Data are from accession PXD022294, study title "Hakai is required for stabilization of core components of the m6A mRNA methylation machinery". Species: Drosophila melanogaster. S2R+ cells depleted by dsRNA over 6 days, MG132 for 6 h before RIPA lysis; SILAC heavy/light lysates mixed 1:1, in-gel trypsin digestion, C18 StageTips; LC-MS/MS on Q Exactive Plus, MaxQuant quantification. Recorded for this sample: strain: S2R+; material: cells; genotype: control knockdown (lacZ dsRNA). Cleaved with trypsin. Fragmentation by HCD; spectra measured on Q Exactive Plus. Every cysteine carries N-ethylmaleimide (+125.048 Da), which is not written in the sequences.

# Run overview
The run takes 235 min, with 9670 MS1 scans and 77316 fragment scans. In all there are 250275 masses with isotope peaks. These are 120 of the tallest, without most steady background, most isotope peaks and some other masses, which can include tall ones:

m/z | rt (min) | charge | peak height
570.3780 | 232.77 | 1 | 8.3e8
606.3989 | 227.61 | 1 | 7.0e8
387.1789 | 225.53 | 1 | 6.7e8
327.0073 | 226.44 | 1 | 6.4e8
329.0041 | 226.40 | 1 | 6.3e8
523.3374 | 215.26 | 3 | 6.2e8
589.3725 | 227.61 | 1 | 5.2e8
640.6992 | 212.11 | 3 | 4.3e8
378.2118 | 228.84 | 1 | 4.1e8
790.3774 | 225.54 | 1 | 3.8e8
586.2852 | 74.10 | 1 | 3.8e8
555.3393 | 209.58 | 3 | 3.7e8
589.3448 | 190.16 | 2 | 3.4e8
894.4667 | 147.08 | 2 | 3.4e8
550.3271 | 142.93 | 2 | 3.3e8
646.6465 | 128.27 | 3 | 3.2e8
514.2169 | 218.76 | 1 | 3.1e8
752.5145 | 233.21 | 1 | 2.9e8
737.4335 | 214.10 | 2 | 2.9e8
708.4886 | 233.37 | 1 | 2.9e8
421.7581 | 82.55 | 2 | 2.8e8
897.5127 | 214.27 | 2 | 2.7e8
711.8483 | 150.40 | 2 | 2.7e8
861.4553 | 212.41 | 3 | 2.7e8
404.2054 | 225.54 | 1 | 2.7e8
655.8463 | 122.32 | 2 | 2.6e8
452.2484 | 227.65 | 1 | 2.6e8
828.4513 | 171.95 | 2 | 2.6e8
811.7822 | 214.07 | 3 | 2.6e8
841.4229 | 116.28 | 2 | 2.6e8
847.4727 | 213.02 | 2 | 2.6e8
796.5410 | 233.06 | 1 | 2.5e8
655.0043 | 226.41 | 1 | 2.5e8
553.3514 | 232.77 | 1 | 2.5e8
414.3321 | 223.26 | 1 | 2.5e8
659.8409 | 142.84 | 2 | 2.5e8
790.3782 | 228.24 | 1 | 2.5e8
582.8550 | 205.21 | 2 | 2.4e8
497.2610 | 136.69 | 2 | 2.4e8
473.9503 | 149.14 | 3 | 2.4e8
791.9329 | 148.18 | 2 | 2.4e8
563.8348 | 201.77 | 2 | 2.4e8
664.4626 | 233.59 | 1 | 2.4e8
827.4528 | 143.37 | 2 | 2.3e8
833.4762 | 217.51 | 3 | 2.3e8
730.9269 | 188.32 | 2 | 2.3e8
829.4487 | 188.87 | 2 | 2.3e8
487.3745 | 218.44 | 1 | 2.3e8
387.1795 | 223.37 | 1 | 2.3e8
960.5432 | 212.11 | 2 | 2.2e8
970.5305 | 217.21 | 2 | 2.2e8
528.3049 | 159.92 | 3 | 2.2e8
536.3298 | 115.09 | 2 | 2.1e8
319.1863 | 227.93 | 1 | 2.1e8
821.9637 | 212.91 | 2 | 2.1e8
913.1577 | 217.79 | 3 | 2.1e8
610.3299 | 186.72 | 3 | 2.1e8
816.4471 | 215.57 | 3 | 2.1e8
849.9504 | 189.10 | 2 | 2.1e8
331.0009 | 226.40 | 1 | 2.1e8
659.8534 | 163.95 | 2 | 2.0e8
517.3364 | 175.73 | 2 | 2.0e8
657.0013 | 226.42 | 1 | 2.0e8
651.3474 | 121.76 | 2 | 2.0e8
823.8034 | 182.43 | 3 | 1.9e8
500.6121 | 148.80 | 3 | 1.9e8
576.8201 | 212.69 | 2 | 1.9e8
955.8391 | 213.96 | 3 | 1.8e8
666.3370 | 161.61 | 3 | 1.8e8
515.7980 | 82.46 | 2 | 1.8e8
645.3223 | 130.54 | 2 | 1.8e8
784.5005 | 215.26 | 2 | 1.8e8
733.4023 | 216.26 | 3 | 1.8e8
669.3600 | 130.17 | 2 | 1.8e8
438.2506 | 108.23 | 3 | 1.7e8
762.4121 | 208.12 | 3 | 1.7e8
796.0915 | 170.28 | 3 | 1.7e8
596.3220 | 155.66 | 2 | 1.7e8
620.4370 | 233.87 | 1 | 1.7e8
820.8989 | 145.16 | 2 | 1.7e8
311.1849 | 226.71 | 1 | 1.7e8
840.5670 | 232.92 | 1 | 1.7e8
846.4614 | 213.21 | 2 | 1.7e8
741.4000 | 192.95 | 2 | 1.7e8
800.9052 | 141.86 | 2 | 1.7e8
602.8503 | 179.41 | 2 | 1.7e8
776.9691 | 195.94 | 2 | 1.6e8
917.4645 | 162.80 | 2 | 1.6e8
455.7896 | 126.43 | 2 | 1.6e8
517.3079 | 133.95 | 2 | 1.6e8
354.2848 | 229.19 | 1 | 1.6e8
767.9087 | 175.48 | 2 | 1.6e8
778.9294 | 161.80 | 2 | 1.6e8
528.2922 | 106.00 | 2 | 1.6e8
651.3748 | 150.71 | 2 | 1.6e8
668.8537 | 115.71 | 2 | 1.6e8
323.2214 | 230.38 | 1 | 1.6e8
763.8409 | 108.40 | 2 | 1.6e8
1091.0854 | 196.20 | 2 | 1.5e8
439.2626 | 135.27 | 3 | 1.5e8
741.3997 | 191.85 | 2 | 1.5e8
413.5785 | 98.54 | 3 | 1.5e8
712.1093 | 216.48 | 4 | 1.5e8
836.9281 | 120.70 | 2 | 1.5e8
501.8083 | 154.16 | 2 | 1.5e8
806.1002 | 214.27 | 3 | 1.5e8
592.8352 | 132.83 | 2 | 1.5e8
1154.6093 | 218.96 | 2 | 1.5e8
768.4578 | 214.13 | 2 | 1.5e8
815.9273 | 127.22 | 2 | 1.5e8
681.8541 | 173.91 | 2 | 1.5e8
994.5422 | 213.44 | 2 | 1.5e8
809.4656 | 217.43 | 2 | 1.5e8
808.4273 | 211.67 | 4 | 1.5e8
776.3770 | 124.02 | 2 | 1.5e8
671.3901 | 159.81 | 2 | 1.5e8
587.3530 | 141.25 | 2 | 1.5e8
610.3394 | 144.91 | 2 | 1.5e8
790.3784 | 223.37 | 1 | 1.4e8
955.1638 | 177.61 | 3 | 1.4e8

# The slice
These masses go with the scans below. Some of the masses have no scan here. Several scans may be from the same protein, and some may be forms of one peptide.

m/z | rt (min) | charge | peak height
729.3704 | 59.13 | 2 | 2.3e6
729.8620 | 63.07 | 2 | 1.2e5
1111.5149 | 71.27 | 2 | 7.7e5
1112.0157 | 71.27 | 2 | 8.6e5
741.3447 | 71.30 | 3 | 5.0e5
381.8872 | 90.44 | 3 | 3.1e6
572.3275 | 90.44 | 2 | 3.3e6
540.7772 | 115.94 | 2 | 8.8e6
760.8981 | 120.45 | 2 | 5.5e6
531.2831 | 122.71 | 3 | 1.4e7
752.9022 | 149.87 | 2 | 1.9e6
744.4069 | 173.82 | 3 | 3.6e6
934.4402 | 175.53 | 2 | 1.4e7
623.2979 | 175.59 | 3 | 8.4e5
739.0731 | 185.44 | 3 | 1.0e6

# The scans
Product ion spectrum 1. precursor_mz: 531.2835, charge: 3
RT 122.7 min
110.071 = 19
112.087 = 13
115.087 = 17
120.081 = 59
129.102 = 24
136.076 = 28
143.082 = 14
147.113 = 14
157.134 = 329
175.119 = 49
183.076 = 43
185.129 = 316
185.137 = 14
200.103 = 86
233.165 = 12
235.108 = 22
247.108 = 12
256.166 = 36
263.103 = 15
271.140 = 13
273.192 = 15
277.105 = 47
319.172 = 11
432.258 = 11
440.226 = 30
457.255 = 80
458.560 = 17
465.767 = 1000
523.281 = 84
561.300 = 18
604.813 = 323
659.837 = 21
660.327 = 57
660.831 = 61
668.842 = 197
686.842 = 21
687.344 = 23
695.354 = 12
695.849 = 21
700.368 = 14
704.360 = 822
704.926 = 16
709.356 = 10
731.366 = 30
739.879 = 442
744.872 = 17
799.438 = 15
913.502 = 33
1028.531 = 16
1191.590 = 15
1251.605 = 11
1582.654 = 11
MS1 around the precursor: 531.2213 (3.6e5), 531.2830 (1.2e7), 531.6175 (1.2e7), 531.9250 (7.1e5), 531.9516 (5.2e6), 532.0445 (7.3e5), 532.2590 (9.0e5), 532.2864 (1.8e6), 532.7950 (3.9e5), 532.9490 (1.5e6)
Ion assignments: y1 +R = 175.119, y7++ = 465.767, y8++ +D = 523.281, y9++ +Y = 604.813, y10++ +Q = 668.842, y11++ +A = 704.360, y12++ +A = 739.879, b2 +LA = 185.129, b3 +A = 256.166, y7-NH3 = 913.502, y7-NH3++ = 457.255, y8-NH3 = 1028.531, y9-NH3 = 1191.590, y10-H2O++ = 659.837, y10-NH3++ = 660.327, y11-H2O++ = 695.354, y11-NH3++ = 695.849, y12-NH3++ = 731.366, a2 = 157.134, int. AA-CO = 115.087, int. AA = 143.082, int. AQ = 200.103, int. AAQ = 271.140, R-NH3 immonium = 112.087, F immonium = 120.081, Y immonium = 136.076, y10-NH3++ isotope = 660.831
Top hit: LAAQYDPFRLQNR, probability 0.99

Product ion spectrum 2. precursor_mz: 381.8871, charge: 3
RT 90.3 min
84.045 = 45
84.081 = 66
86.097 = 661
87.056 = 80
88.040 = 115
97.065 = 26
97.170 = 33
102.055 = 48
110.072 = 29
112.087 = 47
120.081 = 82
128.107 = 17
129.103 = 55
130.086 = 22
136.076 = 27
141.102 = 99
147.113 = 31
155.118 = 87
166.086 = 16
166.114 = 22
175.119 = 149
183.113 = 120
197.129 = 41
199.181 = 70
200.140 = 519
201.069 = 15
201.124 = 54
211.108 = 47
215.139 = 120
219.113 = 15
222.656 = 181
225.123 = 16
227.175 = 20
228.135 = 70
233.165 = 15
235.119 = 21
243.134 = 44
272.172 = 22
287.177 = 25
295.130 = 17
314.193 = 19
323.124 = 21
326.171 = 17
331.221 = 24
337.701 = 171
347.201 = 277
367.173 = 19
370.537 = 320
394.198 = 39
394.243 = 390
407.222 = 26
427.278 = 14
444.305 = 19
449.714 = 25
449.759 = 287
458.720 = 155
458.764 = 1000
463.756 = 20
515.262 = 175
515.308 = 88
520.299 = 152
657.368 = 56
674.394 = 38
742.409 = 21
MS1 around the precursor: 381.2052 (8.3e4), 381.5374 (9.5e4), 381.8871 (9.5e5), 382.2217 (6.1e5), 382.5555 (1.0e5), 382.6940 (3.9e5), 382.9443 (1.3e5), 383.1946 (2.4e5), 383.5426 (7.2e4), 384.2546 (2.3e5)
Ion assignments: y1 +R = 175.119, y2 +R = 331.221, y2++ = 166.114, y3 +L = 444.305, y3++ = 222.656, y4++ +E = 287.177, y5 +T = 674.394, y5++ = 337.701, y6++ +I = 394.243, y7++ +E = 458.764, y8++ +I = 515.308, b2 +NI = 228.135, y2-NH3 = 314.193, y3-NH3 = 427.278, y5-NH3 = 657.368, y7-H2O++ = 449.759, b2-NH3 = 211.108, a1 = 87.056, a2 = 200.140, int. IT-H2O = 197.129, int. IT = 215.139, int. IE-H2O = 225.123, int. IE = 243.134, E-H2O immonium = 84.045, L/I immonium = 86.097, E immonium = 102.055, R-NH3 immonium = 112.087
Top hit: NIEITELRR, probability 0.99

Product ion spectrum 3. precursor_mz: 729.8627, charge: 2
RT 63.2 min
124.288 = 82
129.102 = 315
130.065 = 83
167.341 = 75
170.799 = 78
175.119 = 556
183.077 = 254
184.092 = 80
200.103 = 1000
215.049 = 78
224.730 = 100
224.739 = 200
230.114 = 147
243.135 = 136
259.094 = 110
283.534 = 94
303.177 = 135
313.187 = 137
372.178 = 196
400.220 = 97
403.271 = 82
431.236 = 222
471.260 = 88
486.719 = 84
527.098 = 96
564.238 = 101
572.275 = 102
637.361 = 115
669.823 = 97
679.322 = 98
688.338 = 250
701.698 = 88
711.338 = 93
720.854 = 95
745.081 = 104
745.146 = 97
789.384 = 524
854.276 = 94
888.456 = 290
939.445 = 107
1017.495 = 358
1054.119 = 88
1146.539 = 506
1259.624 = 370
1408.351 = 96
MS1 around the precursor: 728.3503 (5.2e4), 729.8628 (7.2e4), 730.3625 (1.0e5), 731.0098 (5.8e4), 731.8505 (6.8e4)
Ion assignments: y1 +R = 175.119, y2 +Q = 303.177, y3 +Q = 431.236, y5 +QQ[+0.9840] = 688.338, y6 +T = 789.384, y7 +V = 888.456, y8 +E = 1017.495, y9 +E = 1146.539, y10 +L = 1259.624, b2 +AQ = 200.103, b3 +L = 313.187, b2-NH3 = 183.077, prec-H2O++ = 720.854, int. TQ = 230.114, int. LE = 243.135, int. EE = 259.094, int. LEE = 372.178
Top hit: AQLEEVTQQ[+0.9840]QQR, probability 0.55 or AQLEEVTQ[+0.9840]QQQR, probability 0.40
The peaks do not settle the modification site.

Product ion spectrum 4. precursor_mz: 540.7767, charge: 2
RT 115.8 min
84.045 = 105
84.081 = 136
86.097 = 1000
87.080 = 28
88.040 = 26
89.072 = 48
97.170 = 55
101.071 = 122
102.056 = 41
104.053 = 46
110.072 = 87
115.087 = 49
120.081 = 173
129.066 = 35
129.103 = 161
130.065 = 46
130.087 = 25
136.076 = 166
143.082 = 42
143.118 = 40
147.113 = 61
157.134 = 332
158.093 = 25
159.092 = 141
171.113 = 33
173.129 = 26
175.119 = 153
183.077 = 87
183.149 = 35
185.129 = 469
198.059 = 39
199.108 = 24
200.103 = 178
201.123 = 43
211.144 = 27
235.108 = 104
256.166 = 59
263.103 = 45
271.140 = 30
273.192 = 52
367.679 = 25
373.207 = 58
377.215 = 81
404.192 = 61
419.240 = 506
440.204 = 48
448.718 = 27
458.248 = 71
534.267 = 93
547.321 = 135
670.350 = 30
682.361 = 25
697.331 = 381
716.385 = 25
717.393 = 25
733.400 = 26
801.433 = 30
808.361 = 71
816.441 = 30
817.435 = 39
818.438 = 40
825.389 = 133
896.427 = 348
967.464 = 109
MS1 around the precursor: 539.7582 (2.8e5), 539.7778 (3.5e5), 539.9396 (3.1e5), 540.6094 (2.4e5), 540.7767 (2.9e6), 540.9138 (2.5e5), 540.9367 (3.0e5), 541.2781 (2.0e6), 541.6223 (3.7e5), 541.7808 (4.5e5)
Compared with scan 1, this peptide measures about 511.29 Da lighter. Recurring here: that scan's b2, b3 and y1. Moved by the same mass, divided by the ion's charge: that scan's y11++ to 448.718 (y7++ here).
Ion assignments: y1 +R = 175.119, y3 +PF = 419.240, y4 +D = 534.267, y5 +Y = 697.331, y6 +Q = 825.389, y7 +A = 896.427, y7++ = 448.718, y8 +A = 967.464, b2 +LA = 185.129, b3 +A = 256.166, y1-NH3 = 158.093, y6-NH3 = 808.361, y6-H2O++ = 404.192, y7-NH3++ = 440.204, a2 = 157.134, int. AA-CO = 115.087, int. AA = 143.082, int. AQ = 200.103, int. AAQ = 271.140, Q-NH3 immonium = 84.045, L/I immonium = 86.097, D immonium = 88.040, Q immonium = 101.071, F immonium = 120.081, Y immonium = 136.076
Top hit: LAAQYDPFR, probability 0.99

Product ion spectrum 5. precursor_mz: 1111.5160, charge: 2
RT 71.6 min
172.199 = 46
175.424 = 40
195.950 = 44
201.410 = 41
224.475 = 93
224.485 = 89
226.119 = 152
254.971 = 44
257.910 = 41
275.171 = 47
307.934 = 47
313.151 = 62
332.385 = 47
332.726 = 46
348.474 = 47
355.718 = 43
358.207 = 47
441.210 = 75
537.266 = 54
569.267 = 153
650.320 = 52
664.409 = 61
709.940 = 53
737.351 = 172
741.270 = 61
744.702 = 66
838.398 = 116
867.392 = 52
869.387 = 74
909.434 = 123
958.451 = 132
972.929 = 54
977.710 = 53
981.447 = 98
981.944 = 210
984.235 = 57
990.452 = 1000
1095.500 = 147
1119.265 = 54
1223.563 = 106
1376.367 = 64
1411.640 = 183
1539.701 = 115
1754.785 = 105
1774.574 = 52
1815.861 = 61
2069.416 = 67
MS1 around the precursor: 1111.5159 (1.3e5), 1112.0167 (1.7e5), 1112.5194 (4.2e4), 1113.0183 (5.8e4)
Ion assignments: y2 +QK = 275.171, y5 +DIM[+15.9949] = 650.320, y6 +S = 737.351, y7 +T = 838.398, y8 +A = 909.434, y10 +GE = 1095.500, y11 +Q = 1223.563, y13 +ST = 1411.640, y14 +Q = 1539.701, y16 +SQ = 1754.785, y18++ +PQ = 990.452, y3-CH4SO = 358.207, y16-NH3++ = 869.387, y18-CH4SO++ = 958.451, y18-NH3++ = 981.944, b5-H2O = 537.266, int. PQ = 226.119, int. PQS = 313.151, int. PQSQ = 441.210, int. PQSQQ = 569.267
Top hit: ELPQSQQSTQGEATSDIM[+15.9949]QK, probability 0.99

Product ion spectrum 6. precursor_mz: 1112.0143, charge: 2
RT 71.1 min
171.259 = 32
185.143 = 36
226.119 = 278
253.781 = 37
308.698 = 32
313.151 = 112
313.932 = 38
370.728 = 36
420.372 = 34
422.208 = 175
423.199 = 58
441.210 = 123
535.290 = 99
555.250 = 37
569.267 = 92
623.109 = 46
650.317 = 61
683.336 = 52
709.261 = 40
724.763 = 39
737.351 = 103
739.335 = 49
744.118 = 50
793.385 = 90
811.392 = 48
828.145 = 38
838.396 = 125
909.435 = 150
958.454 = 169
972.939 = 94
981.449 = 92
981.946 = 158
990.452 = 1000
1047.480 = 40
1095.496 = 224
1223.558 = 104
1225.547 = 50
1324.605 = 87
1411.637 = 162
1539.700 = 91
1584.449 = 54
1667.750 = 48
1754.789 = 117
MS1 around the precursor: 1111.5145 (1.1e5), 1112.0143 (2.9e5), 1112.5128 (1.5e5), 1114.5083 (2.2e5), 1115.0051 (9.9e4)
Ion assignments: y3 +M[+15.9949]QK = 422.208, y4 +I = 535.290, y5 +D = 650.317, y6 +S = 737.351, y7 +T = 838.396, y8 +A = 909.435, y10 +GE = 1095.496, y11 +Q = 1223.558, y12 +T = 1324.605, y13 +S = 1411.637, y14 +Q = 1539.700, y15 +Q = 1667.750, y16 +S = 1754.789, y18++ +PQ = 990.452, b6 = 683.336, b7 +Q = 811.392, y18-CH4SO++ = 958.454, y18-NH3++ = 981.946, b7-H2O = 793.385, int. PQ = 226.119, int. PQS = 313.151, int. PQSQ = 441.210, int. PQSQQ = 569.267
Top hit: ELPQSQQSTQGEATSDIM[+15.9949]QK isolated at M+1, probability 0.99

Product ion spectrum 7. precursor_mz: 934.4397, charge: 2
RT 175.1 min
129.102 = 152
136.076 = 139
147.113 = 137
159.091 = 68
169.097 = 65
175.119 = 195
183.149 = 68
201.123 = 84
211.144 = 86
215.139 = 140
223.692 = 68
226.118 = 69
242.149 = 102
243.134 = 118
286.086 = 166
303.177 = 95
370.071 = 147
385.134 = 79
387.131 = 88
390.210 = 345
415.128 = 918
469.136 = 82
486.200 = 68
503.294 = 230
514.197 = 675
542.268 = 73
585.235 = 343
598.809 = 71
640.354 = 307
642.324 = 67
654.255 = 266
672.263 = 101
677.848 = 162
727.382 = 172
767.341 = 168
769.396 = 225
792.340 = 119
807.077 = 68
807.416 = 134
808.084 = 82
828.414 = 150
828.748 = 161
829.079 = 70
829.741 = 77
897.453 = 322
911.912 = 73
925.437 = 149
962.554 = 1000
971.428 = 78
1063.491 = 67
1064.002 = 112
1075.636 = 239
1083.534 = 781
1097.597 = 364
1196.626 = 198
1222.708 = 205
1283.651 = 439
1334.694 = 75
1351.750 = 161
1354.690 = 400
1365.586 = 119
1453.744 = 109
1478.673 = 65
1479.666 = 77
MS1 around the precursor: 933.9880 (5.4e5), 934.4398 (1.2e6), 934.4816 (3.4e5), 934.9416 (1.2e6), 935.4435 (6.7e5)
Ion assignments: y1 +R = 175.119, y2 +Q = 303.177, y3 +S = 390.210, y4 +L = 503.294, y5 +H = 640.354, y6 +E = 769.396, y7 +Q = 897.453, y8 +W = 1083.534, y8++ = 542.268, y9 +I = 1196.626, y9++ = 598.809, y10 +S = 1283.651, y10++ = 642.324, y11 +A = 1354.690, y11++ = 677.848, y12 +V = 1453.744, y12++ = 727.382, b2 +CG = 286.086, b3 +E = 415.128, b4 +V = 514.197, b5 +A = 585.235, b6 +S = 672.263, b8 +IW = 971.428, b11 +QEH = 1365.586, b12 +L = 1478.673, b6-H2O = 654.255, b7-H2O = 767.341, a3 = 387.131, a4 = 486.200, prec-H2O++ = 925.437, int. SI = 201.123, W immonium = 159.091, b12 isotope = 1479.666
Top hit: CGEVASIWQEHLSQR, probability 0.99

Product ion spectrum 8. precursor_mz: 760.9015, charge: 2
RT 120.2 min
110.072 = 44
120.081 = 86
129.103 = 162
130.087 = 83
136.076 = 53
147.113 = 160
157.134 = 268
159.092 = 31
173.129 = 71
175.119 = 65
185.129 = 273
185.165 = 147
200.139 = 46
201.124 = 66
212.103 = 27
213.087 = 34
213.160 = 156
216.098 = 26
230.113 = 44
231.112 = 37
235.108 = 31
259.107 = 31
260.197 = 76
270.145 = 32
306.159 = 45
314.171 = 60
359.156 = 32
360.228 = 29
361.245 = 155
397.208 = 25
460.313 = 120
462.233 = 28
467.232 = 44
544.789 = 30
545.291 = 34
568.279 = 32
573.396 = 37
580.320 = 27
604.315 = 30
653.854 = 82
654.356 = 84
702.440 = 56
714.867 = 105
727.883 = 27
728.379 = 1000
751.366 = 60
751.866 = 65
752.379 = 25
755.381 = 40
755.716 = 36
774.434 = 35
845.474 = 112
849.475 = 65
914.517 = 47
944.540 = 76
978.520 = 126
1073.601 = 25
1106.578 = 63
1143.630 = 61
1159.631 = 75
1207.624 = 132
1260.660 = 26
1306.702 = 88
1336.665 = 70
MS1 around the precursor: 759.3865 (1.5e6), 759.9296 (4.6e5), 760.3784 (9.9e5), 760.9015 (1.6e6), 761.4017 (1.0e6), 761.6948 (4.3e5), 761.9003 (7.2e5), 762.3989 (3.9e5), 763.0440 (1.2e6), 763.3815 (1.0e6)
Ion assignments: y1 +K = 147.113, y2 +L = 260.197, y3 +T = 361.245, y4 +V = 460.313, y5 +I = 573.396, y6 +E = 702.440, y7 +M[+15.9949] = 849.475, y8 +E = 978.520, y9 +Q = 1106.578, y10 +T = 1207.624, y10++ = 604.315, y11 +E = 1336.665, b2 +AL = 185.129, b3 +E = 314.171, y1-H2O = 129.103, y1-NH3 = 130.087, y8-CH4SO = 914.517, y9-H2O++ = 544.789, y10-CH4SO = 1143.630, b4-H2O = 397.208, a2 = 157.134, prec-NH3++ = 752.379, int. ETQ = 359.156, y9-H2O++ isotope = 545.291
Top hit: ALETQEM[+15.9949]EIVTLK, probability 0.90

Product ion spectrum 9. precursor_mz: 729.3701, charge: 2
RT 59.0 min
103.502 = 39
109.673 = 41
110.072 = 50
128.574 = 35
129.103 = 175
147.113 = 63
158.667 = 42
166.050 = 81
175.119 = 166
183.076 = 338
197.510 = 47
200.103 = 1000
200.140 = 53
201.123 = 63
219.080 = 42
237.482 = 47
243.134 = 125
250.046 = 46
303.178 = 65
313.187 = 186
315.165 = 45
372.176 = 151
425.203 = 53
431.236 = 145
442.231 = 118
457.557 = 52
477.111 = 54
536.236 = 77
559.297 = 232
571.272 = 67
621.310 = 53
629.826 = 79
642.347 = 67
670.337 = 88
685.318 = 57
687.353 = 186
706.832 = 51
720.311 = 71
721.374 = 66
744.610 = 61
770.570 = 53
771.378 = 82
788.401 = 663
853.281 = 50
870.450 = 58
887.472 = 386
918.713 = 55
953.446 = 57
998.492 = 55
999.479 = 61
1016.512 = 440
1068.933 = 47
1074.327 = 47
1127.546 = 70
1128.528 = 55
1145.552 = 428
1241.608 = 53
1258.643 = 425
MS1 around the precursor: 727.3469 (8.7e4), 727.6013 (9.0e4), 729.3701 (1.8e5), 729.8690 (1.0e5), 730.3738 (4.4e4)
Ion assignments: y1 +R = 175.119, y2 +Q = 303.178, y3 +Q = 431.236, y4 +Q = 559.297, y5 +Q = 687.353, y6 +T = 788.401, y7 +V = 887.472, y8 +E = 1016.512, y9 +E = 1145.552, y10 +L = 1258.643, y10++ = 629.826, b2 +AQ = 200.103, b3 +L = 313.187, b4 +E = 442.231, b5 +E = 571.272, b6 +V = 670.337, y7-NH3 = 870.450, y8-H2O = 998.492, y8-NH3 = 999.479, y9-H2O = 1127.546, y9-NH3 = 1128.528, y10-NH3 = 1241.608, y10-NH3++ = 621.310, b2-NH3 = 183.076, b4-NH3 = 425.203, a6 = 642.347, int. VT = 201.123, int. LE = 243.134, int. LEE = 372.176
Top hit: AQLEEVTQQQQR, probability 0.99

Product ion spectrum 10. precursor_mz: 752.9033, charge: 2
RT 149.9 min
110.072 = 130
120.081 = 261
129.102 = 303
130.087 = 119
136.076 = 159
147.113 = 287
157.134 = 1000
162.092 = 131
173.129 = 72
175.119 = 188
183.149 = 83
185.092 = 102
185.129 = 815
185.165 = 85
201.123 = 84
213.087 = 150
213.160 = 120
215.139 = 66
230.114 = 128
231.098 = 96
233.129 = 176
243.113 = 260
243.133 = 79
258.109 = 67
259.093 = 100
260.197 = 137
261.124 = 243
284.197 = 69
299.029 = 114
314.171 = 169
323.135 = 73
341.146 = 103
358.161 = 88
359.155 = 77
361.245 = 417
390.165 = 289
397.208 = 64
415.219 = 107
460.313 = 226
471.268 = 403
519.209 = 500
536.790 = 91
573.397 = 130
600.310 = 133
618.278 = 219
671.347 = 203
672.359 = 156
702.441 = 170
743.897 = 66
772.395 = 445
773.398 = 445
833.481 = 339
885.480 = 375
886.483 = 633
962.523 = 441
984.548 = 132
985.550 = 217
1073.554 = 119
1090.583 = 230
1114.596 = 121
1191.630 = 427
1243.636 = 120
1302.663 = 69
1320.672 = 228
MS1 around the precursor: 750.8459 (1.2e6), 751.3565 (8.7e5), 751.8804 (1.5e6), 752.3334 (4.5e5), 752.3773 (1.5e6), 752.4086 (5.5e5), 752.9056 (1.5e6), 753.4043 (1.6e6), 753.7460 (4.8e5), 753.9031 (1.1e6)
Relative to scan 8, the neutral mass is about 16.00 Da lighter. Recurring here: that scan's b2, b3, y1, y2, y3, y4, y5 and y6. Shifted by that mass: scan 8's y7 to 833.481, y8 to 962.523, y9 to 1090.583, y10 to 1191.630, y11 to 1320.672.
Ion assignments: y1 +K = 147.113, y2 +L = 260.197, y3 +T = 361.245, y4 +V = 460.313, y5 +I = 573.397, y6 +E = 702.441, y7 +M = 833.481, y8 +E = 962.523, y9 +Q = 1090.583, y10 +T = 1191.630, y11 +E = 1320.672, b2 +AL = 185.129, b3 +E = 314.171, b4 +T = 415.219, y1-H2O = 129.102, y1-NH3 = 130.087, y9-NH3 = 1073.554, y9-H2O++ = 536.790, y11-H2O = 1302.663, b4-H2O = 397.208, a2 = 157.134, prec-H2O++ = 743.897, int. VT-CO = 173.129, int. IV-CO = 185.165, int. VT = 201.123, int. ET-H2O = 213.087, int. IV = 213.160, int. TL = 215.139, int. TQ = 230.114, int. ET = 231.098, int. LE = 243.133, int. QE = 258.109, int. ETQ-H2O = 341.146, int. ETQ = 359.155
Top hit: ALETQEMEIVTLK, probability 0.99

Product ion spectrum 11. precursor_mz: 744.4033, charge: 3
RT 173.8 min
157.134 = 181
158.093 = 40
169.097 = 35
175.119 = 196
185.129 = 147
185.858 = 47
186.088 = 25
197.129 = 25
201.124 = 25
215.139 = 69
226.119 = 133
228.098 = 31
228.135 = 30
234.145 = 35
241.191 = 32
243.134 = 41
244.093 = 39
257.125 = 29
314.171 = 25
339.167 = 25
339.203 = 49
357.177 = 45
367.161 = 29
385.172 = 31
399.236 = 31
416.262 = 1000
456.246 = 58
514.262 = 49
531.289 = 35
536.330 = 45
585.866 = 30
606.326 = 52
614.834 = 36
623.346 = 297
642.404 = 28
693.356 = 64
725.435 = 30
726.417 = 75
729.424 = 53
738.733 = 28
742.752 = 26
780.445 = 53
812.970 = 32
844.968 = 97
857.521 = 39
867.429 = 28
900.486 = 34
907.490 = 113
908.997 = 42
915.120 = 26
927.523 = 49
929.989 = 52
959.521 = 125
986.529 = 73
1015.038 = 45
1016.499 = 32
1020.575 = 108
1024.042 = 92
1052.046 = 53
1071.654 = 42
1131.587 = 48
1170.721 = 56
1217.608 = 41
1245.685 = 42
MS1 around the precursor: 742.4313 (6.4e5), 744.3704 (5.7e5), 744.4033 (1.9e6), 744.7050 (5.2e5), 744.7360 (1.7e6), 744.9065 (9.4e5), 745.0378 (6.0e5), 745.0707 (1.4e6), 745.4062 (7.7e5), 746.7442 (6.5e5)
Relative to scan 8, the neutral mass is about 710.40 Da heavier. Recurring here: scan 8's b2 and b3. Shifted by that mass, divided by the ion's charge: that scan's y1 to 857.521 (y7 here), y3 to 1071.654 (y9 here), y4 to 1170.721 (y10 here), y10++ to 959.521 (y16++ here).
Ion assignments: y1 +R = 175.119, y6 = 729.424, y7 +K = 857.521, y9 +TL = 1071.654, y9++ = 536.330, y10 +V = 1170.721, y10++ = 585.866, y11++ +I = 642.404, y13++ +M[+15.9949]E = 780.445, y14++ +E = 844.968, y15++ +Q = 908.997, y16++ +T = 959.521, y17++ +E = 1024.042, b2 +AL = 185.129, b3 +E = 314.171, y1-NH3 = 158.093, y14-CH4SO++ = 812.970, y15-NH3++ = 900.486, y16-CH4SO++ = 927.523, y17-H2O++ = 1015.038, a2 = 157.134, prec-NH3+++ = 738.733
Top hit: ALETQEM[+15.9949]EIVTLKEQLAIR, probability 0.99

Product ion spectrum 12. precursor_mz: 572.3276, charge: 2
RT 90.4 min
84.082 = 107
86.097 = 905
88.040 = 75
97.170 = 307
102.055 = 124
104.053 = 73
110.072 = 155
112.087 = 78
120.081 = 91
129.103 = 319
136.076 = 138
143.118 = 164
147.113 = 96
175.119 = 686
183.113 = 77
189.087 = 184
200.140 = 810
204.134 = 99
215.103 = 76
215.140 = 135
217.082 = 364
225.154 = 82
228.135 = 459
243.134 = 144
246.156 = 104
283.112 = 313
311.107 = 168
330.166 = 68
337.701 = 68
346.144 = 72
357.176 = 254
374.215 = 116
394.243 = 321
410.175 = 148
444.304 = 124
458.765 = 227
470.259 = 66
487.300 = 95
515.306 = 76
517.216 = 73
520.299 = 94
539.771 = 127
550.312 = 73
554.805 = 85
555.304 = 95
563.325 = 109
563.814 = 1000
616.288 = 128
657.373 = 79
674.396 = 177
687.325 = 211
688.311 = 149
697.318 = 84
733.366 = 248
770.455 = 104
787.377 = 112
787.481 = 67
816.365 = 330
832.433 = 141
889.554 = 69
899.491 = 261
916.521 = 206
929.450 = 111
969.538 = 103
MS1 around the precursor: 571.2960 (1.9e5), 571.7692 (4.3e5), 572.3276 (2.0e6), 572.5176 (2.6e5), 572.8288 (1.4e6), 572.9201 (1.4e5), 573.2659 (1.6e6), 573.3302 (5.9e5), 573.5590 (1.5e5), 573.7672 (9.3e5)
Same neutral mass as scan 2, in a different charge state and at about the same time. Recurring here: that scan's b2, y1, y3, y5, y5++, y6++, y7++ and y8++.
Ion assignments: y1 +R = 175.119, y3 +LR = 444.304, y5 +TE = 674.396, y5++ = 337.701, y6 +I = 787.481, y6++ = 394.243, y7 +E = 916.521, y7++ = 458.765, y8++ +I = 515.306, b2 +NI = 228.135, b3 +E = 357.176, b4 +I = 470.259, b8 = 969.538, y5-NH3 = 657.373, y6-NH3 = 770.455, y7-NH3 = 899.491, a2 = 200.140, prec-H2O++ = 563.325, prec-NH3++ = 563.814, int. IT = 215.140, int. IE = 243.134, L/I immonium = 86.097, E immonium = 102.055, R-NH3 immonium = 112.087
Top hit: NIEITELRR, probability 0.99
Probably co-isolated: SEIEAVCNR/2 at m/z 573.27, with b2 = 217.082, b3 = 330.166, y3 = 517.216, y4 = 616.288, y5 = 687.325, y6 = 816.365, y7 = 929.450

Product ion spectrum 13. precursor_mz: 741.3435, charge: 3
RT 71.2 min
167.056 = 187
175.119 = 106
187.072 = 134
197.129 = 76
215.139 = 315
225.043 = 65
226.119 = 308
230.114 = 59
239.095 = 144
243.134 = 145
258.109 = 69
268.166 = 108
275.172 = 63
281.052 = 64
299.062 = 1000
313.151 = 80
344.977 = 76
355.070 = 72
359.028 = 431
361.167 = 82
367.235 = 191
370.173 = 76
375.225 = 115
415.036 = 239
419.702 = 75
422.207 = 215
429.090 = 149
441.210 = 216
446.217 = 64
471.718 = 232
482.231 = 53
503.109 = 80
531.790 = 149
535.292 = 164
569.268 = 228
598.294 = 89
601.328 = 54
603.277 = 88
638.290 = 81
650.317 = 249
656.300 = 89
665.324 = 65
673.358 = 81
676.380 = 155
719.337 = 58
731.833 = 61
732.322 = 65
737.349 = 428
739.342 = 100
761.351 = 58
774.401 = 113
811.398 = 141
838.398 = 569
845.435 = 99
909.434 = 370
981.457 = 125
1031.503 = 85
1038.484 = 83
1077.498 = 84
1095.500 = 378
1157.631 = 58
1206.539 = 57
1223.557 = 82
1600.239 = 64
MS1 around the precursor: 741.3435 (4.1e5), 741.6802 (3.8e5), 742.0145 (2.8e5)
Same neutral mass as scan 5, at another charge and at about the same time. Shared peaks include scan 5's y2, y5, y6, y7, y8, y10 and y11.
Ion assignments: y2 +QK = 275.172, y3 +M[+15.9949] = 422.207, y4 +I = 535.292, y5 +D = 650.317, y6 +S = 737.349, y7 +T = 838.398, y7++ = 419.702, y8 +A = 909.434, y9 +E = 1038.484, y10 +G = 1095.500, y11 +Q = 1223.557, b2 +EL = 243.134, b7 = 811.398, y6-H2O = 719.337, y7-CH4SO = 774.401, y8-CH4SO = 845.435, y8-H2O++ = 446.217, y10-CH4SO = 1031.503, y10-H2O = 1077.498, y11-NH3 = 1206.539, y11-H2O++ = 603.277, y14-H2O++ = 761.351, b6-H2O = 665.324, b9-H2O = 981.457, a2 = 215.139, int. GEA = 258.109, int. PQS = 313.151, int. PQSQ = 441.210, int. PQSQQ = 569.268, int. PQSQQS = 656.300
Top hit: ELPQSQQSTQGEATSDIM[+15.9949]QK, probability 0.99

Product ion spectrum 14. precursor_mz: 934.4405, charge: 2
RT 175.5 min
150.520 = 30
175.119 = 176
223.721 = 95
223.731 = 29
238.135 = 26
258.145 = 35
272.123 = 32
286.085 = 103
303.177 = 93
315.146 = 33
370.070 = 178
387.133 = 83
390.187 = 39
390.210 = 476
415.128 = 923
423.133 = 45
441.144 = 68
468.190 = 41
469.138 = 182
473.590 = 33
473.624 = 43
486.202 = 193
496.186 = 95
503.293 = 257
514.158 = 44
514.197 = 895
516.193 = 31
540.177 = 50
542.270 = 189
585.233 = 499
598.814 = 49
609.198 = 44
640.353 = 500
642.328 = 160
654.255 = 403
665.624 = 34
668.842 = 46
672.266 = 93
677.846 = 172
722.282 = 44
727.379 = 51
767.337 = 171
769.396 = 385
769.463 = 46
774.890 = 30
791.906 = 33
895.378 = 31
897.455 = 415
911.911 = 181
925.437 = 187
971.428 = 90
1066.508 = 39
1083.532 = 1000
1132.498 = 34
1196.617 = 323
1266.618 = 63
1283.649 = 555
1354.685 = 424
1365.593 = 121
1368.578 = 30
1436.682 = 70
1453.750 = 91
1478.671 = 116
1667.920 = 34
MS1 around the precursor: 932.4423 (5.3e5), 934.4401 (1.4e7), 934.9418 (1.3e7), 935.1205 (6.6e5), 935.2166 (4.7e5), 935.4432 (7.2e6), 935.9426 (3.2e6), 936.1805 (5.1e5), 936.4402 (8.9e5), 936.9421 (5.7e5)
The same precursor as scan 7 and at about the same time. Shared peaks include that scan's y9, y9++, y10, y10++, y11, y11++, y12 and y12++.
Ion assignments: y1 +R = 175.119, y2 +Q = 303.177, y3 +S = 390.210, y4 +L = 503.293, y5 +H = 640.353, y6 +E = 769.396, y7 +Q = 897.455, y8 +W = 1083.532, y8++ = 542.270, y9 +I = 1196.617, y9++ = 598.814, y10 +S = 1283.649, y10++ = 642.328, y11 +A = 1354.685, y11++ = 677.846, y12 +V = 1453.750, y12++ = 727.379, y13++ +E = 791.906, b2 +CG = 286.085, b3 +E = 415.128, b4 +V = 514.197, b5 +A = 585.233, b6 +S = 672.266, b8 +IW = 971.428, b11 +QEH = 1365.593, b12 +L = 1478.671, y8-NH3 = 1066.508, y10-NH3 = 1266.618, y11-H2O++ = 668.842, b4-H2O = 496.186, b6-H2O = 654.255, b7-H2O = 767.337, a3 = 387.133, a4 = 486.202, prec-H2O++ = 925.437, int. VAS = 258.145, int. WQ = 315.146
Top hit: CGEVASIWQEHLSQR, probability 0.99

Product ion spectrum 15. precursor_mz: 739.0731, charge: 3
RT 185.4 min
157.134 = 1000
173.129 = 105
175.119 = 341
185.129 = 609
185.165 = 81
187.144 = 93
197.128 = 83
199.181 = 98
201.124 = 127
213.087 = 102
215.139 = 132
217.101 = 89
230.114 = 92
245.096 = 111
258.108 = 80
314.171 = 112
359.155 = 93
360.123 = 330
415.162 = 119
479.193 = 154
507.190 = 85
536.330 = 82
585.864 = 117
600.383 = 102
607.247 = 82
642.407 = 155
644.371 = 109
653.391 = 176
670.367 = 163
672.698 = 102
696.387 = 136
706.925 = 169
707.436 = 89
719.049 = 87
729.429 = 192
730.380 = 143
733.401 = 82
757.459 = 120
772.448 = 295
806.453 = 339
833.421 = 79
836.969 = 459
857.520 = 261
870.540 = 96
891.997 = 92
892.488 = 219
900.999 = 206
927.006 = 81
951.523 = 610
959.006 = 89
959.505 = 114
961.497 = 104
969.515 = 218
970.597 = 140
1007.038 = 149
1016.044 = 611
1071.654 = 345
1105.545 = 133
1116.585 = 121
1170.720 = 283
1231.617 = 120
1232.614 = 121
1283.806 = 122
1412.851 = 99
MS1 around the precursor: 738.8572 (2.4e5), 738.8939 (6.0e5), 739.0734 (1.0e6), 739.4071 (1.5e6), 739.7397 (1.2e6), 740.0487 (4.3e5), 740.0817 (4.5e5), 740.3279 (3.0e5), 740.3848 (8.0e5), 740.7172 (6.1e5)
Against scan 11, this peptide measures about 15.99 Da lighter. Recurring here: scan 11's y1, y6, y7, y9, y9++, y10, y10++ and y11++. Moved by the same mass, divided by the ion's charge: scan 11's y13++ to 772.448, y14++ to 836.969, y15++ to 900.999, y16++ to 951.523, y17++ to 1016.044.
Ion assignments: y1 +R = 175.119, y5 = 600.383, y6 +E = 729.429, y7 +K = 857.520, y8 +L = 970.597, y9 +T = 1071.654, y9++ = 536.330, y10 +V = 1170.720, y10++ = 585.864, y11 +I = 1283.806, y11++ = 642.407, y12 +E = 1412.851, y12++ = 706.925, y13++ +M = 772.448, y14++ +E = 836.969, y15++ +Q = 900.999, y16++ +T = 951.523, y17++ +E = 1016.044, b2 +AL = 185.129, b3 +E = 314.171, y15-H2O++ = 891.997, y15-NH3++ = 892.488, y17-H2O++ = 1007.038, a2 = 157.134, prec-NH3+++ = 733.401, int. VT-CO = 173.129, int. TL-CO = 187.144, int. TL-H2O = 197.128, int. VT = 201.124, int. TL = 215.139, int. TQ = 230.114, int. QE = 258.108, int. ETQ = 359.155
Top hit: ALETQEMEIVTLKEQLAIR, probability 0.99

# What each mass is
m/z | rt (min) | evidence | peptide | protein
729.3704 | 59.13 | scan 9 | AQLEEVTQQQQR | lva
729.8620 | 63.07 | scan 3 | AQLEEVTQQ[+0.9840]QQR (site uncertain) | lva
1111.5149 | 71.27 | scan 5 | ELPQSQQSTQGEATSDIM[+15.9949]QK | lva
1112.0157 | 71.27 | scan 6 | ELPQSQQSTQGEATSDIM[+15.9949]QK isolated at M+1 | lva
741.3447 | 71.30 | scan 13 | ELPQSQQSTQGEATSDIM[+15.9949]QK | lva
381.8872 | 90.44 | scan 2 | NIEITELRR | lva
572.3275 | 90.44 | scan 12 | NIEITELRR | lva
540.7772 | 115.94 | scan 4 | LAAQYDPFR | lva
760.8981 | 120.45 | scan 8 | ALETQEM[+15.9949]EIVTLK | lva
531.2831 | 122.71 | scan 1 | LAAQYDPFRLQNR | lva
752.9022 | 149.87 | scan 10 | ALETQEMEIVTLK | lva
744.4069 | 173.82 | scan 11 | ALETQEM[+15.9949]EIVTLKEQLAIR | lva
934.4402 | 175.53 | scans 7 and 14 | CGEVASIWQEHLSQR | lva
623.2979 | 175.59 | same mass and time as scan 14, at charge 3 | CGEVASIWQEHLSQR | lva
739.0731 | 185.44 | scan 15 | ALETQEMEIVTLKEQLAIR | lva

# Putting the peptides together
- Scans 1, 2, 3, 4, 5, 6, 7, 8, 9, 10, 11, 12, 13, 14 and 15: 8 peptides of Protein lava lamp (lva, Q8MSS1). These scans cover residues 2416-2424, 2461-2475, 2481-2512, 2516-2534 and 2541-2553 of its 2779 residues.